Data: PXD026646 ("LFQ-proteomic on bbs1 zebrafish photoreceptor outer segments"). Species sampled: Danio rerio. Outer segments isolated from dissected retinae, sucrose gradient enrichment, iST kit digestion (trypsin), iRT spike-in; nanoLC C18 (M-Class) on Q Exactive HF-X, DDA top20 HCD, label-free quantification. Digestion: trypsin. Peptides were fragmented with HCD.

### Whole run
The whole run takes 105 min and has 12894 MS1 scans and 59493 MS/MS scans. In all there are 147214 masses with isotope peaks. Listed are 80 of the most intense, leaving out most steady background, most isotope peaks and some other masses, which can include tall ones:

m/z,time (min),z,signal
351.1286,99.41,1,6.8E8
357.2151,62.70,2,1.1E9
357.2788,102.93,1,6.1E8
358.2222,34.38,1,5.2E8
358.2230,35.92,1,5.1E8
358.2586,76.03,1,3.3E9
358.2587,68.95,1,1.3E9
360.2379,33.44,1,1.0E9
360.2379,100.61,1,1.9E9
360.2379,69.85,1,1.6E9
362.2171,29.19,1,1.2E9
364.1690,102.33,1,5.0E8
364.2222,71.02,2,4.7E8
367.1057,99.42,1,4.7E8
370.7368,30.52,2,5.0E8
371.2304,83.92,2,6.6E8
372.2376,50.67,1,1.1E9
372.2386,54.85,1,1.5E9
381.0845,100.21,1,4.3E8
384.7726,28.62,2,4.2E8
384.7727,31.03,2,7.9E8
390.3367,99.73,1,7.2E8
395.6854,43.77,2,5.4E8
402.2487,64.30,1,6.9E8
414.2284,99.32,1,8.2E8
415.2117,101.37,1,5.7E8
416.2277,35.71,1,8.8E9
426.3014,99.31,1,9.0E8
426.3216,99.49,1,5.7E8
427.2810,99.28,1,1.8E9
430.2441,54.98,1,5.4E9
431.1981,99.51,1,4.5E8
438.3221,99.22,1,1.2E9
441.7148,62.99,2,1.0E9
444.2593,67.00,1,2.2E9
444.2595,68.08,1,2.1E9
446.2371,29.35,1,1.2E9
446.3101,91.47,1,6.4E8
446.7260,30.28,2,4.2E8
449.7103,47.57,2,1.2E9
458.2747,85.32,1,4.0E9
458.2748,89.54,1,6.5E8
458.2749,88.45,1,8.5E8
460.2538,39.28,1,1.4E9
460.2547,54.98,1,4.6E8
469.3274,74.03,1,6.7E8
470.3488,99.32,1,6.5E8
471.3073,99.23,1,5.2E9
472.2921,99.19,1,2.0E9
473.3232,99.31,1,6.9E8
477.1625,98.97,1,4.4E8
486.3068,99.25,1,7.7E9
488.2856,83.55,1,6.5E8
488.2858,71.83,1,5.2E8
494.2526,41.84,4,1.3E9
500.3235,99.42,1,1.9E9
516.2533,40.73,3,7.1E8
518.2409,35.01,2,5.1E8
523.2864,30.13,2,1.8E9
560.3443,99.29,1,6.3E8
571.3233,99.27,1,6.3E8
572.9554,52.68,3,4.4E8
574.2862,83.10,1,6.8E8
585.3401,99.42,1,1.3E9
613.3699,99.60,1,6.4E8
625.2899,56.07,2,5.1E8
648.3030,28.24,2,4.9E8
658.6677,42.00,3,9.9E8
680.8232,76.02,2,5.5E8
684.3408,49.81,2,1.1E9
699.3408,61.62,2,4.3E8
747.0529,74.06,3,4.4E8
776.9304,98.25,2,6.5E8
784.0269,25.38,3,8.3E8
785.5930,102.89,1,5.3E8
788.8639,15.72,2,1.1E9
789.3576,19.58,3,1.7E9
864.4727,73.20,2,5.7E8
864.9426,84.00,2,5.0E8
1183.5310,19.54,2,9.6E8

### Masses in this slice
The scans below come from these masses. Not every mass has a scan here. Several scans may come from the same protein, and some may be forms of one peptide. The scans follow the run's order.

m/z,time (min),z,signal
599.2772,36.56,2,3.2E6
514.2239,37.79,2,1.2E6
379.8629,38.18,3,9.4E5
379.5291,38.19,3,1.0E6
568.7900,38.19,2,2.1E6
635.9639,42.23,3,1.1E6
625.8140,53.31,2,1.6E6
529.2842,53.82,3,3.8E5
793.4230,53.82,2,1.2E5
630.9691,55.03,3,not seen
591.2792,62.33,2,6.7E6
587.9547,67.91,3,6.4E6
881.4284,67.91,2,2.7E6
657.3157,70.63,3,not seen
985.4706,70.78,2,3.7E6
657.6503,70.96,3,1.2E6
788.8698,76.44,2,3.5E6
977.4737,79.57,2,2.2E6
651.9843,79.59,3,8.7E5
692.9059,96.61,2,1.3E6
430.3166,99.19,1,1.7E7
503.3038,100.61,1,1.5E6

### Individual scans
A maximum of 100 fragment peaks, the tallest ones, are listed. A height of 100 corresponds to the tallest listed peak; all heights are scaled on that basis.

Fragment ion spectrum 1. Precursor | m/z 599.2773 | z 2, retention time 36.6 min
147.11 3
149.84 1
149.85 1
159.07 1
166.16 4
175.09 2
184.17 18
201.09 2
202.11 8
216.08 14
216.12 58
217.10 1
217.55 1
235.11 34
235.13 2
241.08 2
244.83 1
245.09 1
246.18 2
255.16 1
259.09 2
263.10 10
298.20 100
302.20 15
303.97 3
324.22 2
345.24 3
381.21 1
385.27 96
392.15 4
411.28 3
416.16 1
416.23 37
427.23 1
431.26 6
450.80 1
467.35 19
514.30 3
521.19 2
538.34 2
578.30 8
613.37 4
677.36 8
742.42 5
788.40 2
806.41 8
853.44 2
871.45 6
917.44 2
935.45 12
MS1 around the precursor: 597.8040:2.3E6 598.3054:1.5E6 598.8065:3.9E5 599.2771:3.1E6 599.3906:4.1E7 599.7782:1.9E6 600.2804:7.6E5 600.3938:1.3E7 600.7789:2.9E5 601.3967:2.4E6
Fragment annotation:
147.11,y1
246.18,y2
431.26,y4
578.30,y5
677.36,y6
806.41,y7
935.45,y8
263.10,b2
392.15,b3
521.19,b4
514.30,y5-CH4SO
613.37,y6-CH4SO
788.40,y7-H2O
871.45,y8-CH4SO
917.44,y8-H2O
245.09,b2-H2O
235.11,a2
Leading candidate: DFEEVM(+15.99)GQVK
Estimated confidence: almost certain, 99%
Alternative assignments: none found
Source protein: Rhodopsin kinase grk7a (grk7a, Q49HM9)

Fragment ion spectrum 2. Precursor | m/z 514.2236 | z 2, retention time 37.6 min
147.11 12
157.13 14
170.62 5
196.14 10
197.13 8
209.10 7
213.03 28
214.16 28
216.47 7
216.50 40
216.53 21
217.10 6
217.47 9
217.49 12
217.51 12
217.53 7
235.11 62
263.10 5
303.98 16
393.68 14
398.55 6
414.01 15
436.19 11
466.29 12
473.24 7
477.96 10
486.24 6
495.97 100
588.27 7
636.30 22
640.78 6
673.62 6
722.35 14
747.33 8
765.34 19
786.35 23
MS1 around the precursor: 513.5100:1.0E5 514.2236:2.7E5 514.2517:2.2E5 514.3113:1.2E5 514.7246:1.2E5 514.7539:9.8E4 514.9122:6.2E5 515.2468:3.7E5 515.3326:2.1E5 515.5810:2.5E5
Fragment annotation:
147.11,y1
436.19,y3
636.30,y5
765.34,y6
263.10,b2
747.33,y6-H2O
235.11,a2
Leading candidate: DFESLC(+57.02)EK
Estimated confidence: highly likely, 95%
Alternative assignments: none found
Source protein: Rhodopsin kinase grk7a (grk7a, Q49HM9)

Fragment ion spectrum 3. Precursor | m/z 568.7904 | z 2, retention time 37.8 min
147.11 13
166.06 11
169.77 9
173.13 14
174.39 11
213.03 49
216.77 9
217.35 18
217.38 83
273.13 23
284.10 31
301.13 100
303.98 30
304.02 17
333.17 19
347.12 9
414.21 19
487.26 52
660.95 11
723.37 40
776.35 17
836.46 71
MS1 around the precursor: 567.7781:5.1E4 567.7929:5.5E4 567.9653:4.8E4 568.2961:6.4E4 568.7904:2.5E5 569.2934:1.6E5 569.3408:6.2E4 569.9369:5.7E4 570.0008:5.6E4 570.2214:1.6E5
Fragment annotation:
147.11,y1
333.17,y3
723.37,y6
836.46,y7
487.26,y8^2
301.13,b2
414.21,b3
273.13,a2
Leading candidate: YHIYNIGEK
Estimated confidence: almost certain, 99%
Alternative assignments: none found
Source protein: Rhodopsin kinase grk7a (grk7a, Q49HM9)

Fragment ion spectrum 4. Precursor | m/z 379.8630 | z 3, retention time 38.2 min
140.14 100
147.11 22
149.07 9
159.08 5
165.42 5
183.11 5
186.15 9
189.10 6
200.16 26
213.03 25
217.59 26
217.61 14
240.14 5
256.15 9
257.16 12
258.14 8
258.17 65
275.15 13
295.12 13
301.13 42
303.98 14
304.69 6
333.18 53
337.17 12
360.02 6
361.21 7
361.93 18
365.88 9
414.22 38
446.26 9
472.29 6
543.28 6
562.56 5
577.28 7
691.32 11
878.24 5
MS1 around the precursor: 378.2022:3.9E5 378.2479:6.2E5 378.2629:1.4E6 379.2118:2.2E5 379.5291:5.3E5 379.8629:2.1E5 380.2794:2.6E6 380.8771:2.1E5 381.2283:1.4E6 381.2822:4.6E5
Fragment annotation:
147.11,y1
333.18,y3
446.26,y4
301.13,b2
414.22,b3
577.28,b4
691.32,b5
258.14,y2-H2O
543.28,y5-NH3
Leading candidate: YHIYNIGEK via the M+1 peak
Estimated confidence: almost certain, 99%
Alternative assignments: none found
Source protein: Rhodopsin kinase grk7a (grk7a, Q49HM9)

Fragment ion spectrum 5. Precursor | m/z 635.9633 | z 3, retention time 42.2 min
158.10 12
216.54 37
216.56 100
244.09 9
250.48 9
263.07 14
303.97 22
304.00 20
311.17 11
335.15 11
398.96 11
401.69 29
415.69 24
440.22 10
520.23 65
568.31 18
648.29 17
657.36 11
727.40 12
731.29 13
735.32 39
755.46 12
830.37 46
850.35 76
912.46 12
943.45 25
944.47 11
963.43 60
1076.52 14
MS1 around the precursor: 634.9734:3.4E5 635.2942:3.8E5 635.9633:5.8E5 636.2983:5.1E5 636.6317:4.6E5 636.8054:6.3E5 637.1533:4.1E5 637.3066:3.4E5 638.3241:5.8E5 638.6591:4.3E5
Fragment annotation:
520.23,y4
648.29,y5
735.32,y6
850.35,y7
963.43,y8
1076.52,y9
263.07,b2
830.37,b7
415.69,b7^2
943.45,b8
244.09,internal EN
Leading candidate: DM(+15.99)KPENVLLDSQGQC(+57.02)R
Estimated confidence: almost certain, 99%
Alternative assignments: none found
Source protein: Rhodopsin kinase grk7a (grk7a, Q49HM9)

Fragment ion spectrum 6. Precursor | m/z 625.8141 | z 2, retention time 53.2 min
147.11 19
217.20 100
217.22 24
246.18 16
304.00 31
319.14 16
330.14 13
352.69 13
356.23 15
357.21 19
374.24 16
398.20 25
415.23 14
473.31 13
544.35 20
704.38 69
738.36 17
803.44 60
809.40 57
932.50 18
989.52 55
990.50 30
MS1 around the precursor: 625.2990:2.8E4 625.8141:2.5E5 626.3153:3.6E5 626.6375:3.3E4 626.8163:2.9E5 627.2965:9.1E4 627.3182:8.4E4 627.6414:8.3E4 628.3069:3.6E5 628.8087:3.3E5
Fragment annotation:
147.11,y1
246.18,y2
374.24,y3
473.31,y4
544.35,y5
704.38,y6
352.69,y6^2
803.44,y7
932.50,y8
989.52,y9
319.14,b4
356.23,y3-H2O
357.21,y3-NH3
Leading candidate: GGFGEVC(+57.02)AVQVK
Estimated confidence: almost certain, 99%
Alternative assignments: none found
Source protein: Rhodopsin kinase grk7a (grk7a, Q49HM9)

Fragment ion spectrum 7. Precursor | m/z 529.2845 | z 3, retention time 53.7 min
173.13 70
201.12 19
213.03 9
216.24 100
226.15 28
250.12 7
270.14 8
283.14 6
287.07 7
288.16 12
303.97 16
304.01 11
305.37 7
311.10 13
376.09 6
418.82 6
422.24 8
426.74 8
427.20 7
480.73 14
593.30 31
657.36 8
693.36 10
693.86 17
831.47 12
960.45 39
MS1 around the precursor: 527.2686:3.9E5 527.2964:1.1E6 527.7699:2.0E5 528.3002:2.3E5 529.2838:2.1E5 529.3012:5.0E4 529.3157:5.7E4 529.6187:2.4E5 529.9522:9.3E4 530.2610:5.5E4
Fragment annotation:
960.45,y8
480.73,y8^2
593.30,y10^2
693.36,y12^2
201.12,b2
288.16,b3
426.74,b8^2
270.14,b3-H2O
173.13,a2
226.15,internal PK
693.86,y12^2 13C
Leading candidate: SLSLPKPEQC(+57.02)ASLR
Estimated confidence: highly likely, 90%
Alternative assignments: none found
Source protein: Rhodopsin kinase grk7a (grk7a, Q49HM9)

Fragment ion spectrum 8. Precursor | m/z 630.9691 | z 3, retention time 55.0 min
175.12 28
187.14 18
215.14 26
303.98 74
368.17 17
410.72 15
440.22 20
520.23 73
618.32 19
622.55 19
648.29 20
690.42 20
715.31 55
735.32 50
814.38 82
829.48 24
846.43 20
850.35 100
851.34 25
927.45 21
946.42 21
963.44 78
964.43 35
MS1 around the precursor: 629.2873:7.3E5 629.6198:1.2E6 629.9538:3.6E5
Fragment annotation:
175.12,y1
520.23,y4
648.29,y5
735.32,y6
368.17,y6^2
850.35,y7
963.44,y8
715.31,b6
814.38,b7
946.42,y8-NH3
440.22,internal PENV
Leading candidate: DMKPENVLLDSQGQC(+57.02)R via the M+1 peak
Estimated confidence: almost certain, 99%
Alternative assignments: none found
Source protein: Rhodopsin kinase grk7a (grk7a, Q49HM9)

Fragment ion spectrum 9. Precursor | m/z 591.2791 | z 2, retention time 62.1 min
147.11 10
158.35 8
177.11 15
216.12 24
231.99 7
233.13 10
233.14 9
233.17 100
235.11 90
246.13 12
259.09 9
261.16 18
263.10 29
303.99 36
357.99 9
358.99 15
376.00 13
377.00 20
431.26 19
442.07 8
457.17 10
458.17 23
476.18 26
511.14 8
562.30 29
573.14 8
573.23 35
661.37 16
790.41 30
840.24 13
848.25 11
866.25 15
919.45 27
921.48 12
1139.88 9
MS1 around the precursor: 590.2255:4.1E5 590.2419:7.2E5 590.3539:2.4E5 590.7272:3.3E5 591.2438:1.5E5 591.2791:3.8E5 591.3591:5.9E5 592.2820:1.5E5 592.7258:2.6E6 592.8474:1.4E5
Compared with scan 1, the neutral mass is about 16.00 Da lighter. Shared peaks include scan 1's b2, y1 and y4. Moved by the same mass: that scan's y5 to 562.30, y6 to 661.37, y7 to 790.41, y8 to 919.45.
Fragment annotation:
147.11,y1
431.26,y4
562.30,y5
661.37,y6
790.41,y7
919.45,y8
263.10,b2
235.11,a2
Leading candidate: DFEEVMGQVK
Estimated confidence: almost certain, 99%
Alternative assignments: none found
Source protein: Rhodopsin kinase grk7a (grk7a, Q49HM9)

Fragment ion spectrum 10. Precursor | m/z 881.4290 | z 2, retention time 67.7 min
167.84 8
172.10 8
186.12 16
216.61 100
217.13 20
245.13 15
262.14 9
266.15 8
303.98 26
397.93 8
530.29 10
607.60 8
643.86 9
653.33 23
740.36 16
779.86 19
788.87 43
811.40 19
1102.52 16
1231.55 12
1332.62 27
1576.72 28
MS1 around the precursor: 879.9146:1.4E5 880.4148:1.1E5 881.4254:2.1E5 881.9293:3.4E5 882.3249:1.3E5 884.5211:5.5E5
Fragment annotation:
262.14,y2
653.33,y5
740.36,y6
811.40,y7
1102.52,y9
1231.55,y10
1332.62,y11
1576.72,y13
788.87,y13^2
186.12,b2
779.86,y13-H2O^2
266.15,b3-NH3
217.13,internal PF-CO
245.13,internal PF
Leading candidate: GKPFTEYQASPFFDK
Estimated confidence: almost certain, 99%
Alternative assignments: none found
Source protein: Rhodopsin kinase grk7a (grk7a, Q49HM9)

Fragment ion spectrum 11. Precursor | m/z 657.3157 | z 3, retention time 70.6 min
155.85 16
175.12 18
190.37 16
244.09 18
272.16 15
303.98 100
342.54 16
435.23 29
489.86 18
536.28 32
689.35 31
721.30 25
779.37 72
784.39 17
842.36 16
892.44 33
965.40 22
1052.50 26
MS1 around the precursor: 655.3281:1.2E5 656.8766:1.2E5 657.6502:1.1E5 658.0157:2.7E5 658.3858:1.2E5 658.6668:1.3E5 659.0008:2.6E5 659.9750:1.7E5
Fragment annotation:
175.12,y1
435.23,y3
536.28,y4
779.37,y6
892.44,y7
965.40,b10
721.30,b8-H2O
Leading candidate: AGTGAYM(+15.99)APEILNETPYR
Estimated confidence: highly likely, 90%
Alternative assignments: none found
Source protein: Rhodopsin kinase grk7a (grk7a, Q49HM9)

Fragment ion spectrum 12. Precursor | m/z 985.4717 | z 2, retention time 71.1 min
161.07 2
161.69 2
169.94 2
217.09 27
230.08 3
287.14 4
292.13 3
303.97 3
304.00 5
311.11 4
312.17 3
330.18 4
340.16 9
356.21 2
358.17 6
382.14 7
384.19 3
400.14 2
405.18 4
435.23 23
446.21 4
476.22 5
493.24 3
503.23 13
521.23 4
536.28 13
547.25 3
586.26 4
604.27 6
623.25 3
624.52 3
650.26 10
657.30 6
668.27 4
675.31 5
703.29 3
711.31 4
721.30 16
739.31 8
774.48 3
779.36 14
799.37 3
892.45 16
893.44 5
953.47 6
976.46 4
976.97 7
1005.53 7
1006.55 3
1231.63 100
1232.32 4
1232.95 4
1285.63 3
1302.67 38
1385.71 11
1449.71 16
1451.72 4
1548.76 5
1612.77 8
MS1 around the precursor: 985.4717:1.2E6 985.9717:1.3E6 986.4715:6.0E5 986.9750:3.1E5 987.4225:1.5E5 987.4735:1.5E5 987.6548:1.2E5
Same neutral mass as scan 11, in a different charge state and at about the same time. Shared peaks include that scan's y3, y4, y6 and y7.
Fragment annotation:
435.23,y3
536.28,y4
779.36,y6
892.45,y7
1005.53,y8
1231.63,y10
1302.67,y11
1449.71,y12
1612.77,y13
287.14,b4
358.17,b5
521.23,b6
668.27,b7
739.31,b8
1285.63,y11-NH3
1385.71,y12-CH4SO
1548.76,y13-CH4SO
340.16,b5-H2O
503.23,b6-H2O
604.27,b7-CH4SO
650.26,b7-H2O
675.31,b8-CH4SO
721.30,b8-H2O
330.18,a5
493.24,a6
953.47,p-CH4SO^2
976.46,p-H2O^2
976.97,p-NH3^2
292.13,internal GAY
311.11,internal YM(+15.99)
382.14,internal AYM(+15.99)
Leading candidate: AGTGAYM(+15.99)APEILNETPYR
Estimated confidence: almost certain, 99%
Alternative assignments: none found
Source protein: Rhodopsin kinase grk7a (grk7a, Q49HM9)

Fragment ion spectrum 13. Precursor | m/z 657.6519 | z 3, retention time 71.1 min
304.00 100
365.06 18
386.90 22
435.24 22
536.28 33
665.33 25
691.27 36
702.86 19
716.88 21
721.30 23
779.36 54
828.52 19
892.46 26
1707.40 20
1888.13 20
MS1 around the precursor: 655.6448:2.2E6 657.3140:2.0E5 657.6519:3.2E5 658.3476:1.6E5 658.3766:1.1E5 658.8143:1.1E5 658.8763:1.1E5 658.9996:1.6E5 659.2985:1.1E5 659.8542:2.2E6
Fragment annotation:
435.24,y3
536.28,y4
665.33,y5
779.36,y6
892.46,y7
721.30,b8-H2O
Leading candidate: AGTGAYM(+15.99)APEILNETPYR via the M+1 peak
Estimated confidence: highly likely, 90%
Alternative assignments: none found
Source protein: Rhodopsin kinase grk7a (grk7a, Q49HM9)

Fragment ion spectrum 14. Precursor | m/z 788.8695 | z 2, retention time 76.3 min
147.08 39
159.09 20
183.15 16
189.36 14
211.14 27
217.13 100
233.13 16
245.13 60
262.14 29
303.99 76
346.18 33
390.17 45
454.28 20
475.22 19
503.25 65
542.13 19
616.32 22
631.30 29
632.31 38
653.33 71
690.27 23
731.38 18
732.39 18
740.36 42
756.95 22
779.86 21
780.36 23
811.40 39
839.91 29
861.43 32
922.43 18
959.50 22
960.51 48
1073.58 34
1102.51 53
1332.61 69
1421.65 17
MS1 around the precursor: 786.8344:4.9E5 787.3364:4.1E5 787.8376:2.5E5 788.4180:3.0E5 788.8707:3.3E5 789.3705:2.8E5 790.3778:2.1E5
Compared with scan 10, the neutral mass is about 185.12 Da lighter. Shared peaks include scan 10's y2, y5, y6, y7, y9 and y11.
Fragment annotation:
262.14,y2
653.33,y5
740.36,y6
811.40,y7
1102.51,y9
1332.61,y11
245.13,b2
346.18,b3
475.22,b4
922.43,y8-NH3
217.13,a2
779.86,p-H2O^2
780.36,p-NH3^2
Leading candidate: PFTEYQASPFFDK
Estimated confidence: almost certain, 99%
Alternative assignments: none found
Source protein: Rhodopsin kinase grk7a (grk7a, Q49HM9)

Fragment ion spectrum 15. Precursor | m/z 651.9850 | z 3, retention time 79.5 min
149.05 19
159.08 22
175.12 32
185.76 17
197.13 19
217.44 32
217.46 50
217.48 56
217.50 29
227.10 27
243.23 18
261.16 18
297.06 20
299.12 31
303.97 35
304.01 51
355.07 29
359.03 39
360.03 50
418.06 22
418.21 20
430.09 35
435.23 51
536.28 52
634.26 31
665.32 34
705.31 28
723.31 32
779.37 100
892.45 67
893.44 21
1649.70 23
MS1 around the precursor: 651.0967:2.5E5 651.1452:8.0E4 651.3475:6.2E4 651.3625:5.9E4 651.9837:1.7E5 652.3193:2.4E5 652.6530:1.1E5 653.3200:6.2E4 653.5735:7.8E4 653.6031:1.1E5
Relative to scan 11, the neutral mass is about 15.99 Da lighter. The peaks in common include scan 11's y1, y3, y4, y6 and y7.
Fragment annotation:
175.12,y1
435.23,y3
536.28,y4
665.32,y5
779.37,y6
892.45,y7
723.31,b8
418.21,y3-NH3
634.26,b7-H2O
705.31,b8-H2O
159.08,internal GT
227.10,internal PE
Leading candidate: AGTGAYMAPEILNETPYR
Estimated confidence: highly likely, 90%
Alternative assignments: none found
Source protein: Rhodopsin kinase grk7a (grk7a, Q49HM9)

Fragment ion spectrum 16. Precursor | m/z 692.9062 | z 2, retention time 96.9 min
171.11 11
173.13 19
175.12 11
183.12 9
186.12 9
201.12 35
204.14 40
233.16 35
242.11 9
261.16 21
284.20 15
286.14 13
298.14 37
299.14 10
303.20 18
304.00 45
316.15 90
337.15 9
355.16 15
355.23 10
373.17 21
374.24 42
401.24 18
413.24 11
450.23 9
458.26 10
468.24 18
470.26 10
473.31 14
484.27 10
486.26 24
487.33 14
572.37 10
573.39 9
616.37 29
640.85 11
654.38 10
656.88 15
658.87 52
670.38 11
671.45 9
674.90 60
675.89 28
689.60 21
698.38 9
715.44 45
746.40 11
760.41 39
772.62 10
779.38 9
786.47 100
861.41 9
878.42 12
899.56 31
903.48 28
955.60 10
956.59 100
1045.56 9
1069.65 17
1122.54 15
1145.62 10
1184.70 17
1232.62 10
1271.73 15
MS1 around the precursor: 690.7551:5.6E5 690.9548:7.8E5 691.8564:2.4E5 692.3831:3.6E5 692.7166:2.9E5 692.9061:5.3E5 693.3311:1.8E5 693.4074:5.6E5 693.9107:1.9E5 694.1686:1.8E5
Fragment annotation:
204.14,y2
303.20,y3
374.24,y4
487.33,y5
616.37,y6
715.44,y7
786.47,y8
899.56,y9
956.59,y10
1069.65,y11
1184.70,y12
1271.73,y13
201.12,b2
316.15,b3
486.26,b5
670.38,b7
186.12,y2-H2O
183.12,b2-H2O
298.14,b3-H2O
468.24,b5-H2O
173.13,a2
171.11,internal LG
284.20,internal LGL
286.14,internal DLG
355.23,internal LGLA
373.17,internal SDLG
413.24,internal LAVE
Leading candidate: LSDLGLAVEIAVGK
Estimated confidence: almost certain, 99%
Alternative assignments: none found
Source protein: Rhodopsin kinase grk7a (grk7a, Q49HM9)

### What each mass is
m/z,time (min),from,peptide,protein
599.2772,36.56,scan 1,DFEEVM(+15.99)GQVK,grk7a
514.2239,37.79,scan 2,DFESLC(+57.02)EK,grk7a
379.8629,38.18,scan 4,YHIYNIGEK via the M+1 peak,grk7a
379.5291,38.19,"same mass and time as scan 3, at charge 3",YHIYNIGEK,grk7a
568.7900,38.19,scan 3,YHIYNIGEK,grk7a
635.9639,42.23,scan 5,DM(+15.99)KPENVLLDSQGQC(+57.02)R,grk7a
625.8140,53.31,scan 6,GGFGEVC(+57.02)AVQVK,grk7a
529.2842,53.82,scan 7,SLSLPKPEQC(+57.02)ASLR,grk7a
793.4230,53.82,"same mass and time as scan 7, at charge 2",SLSLPKPEQC(+57.02)ASLR,grk7a
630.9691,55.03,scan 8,DMKPENVLLDSQGQC(+57.02)R via the M+1 peak,grk7a
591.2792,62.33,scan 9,DFEEVMGQVK,grk7a
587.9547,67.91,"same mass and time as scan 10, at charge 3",GKPFTEYQASPFFDK,grk7a
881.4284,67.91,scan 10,GKPFTEYQASPFFDK,grk7a
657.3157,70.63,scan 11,AGTGAYM(+15.99)APEILNETPYR,grk7a
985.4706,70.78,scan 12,AGTGAYM(+15.99)APEILNETPYR,grk7a
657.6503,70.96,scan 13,AGTGAYM(+15.99)APEILNETPYR via the M+1 peak,grk7a
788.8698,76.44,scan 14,PFTEYQASPFFDK,grk7a
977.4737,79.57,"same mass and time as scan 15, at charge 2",AGTGAYMAPEILNETPYR,grk7a
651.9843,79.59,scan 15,AGTGAYMAPEILNETPYR,grk7a
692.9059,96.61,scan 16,LSDLGLAVEIAVGK,grk7a
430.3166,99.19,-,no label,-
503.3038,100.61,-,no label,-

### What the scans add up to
- Scans 1, 2, 3, 4, 5, 6, 7, 8, 9, 10, 11, 12, 13, 14, 15 and 16: 10 peptides of Rhodopsin kinase grk7a (grk7a, Q49HM9). These scans cover residues 33-46, 52-59, 137-146, 155-169, 195-206, 273-281, 311-340 and 346-363 of its 549 residues.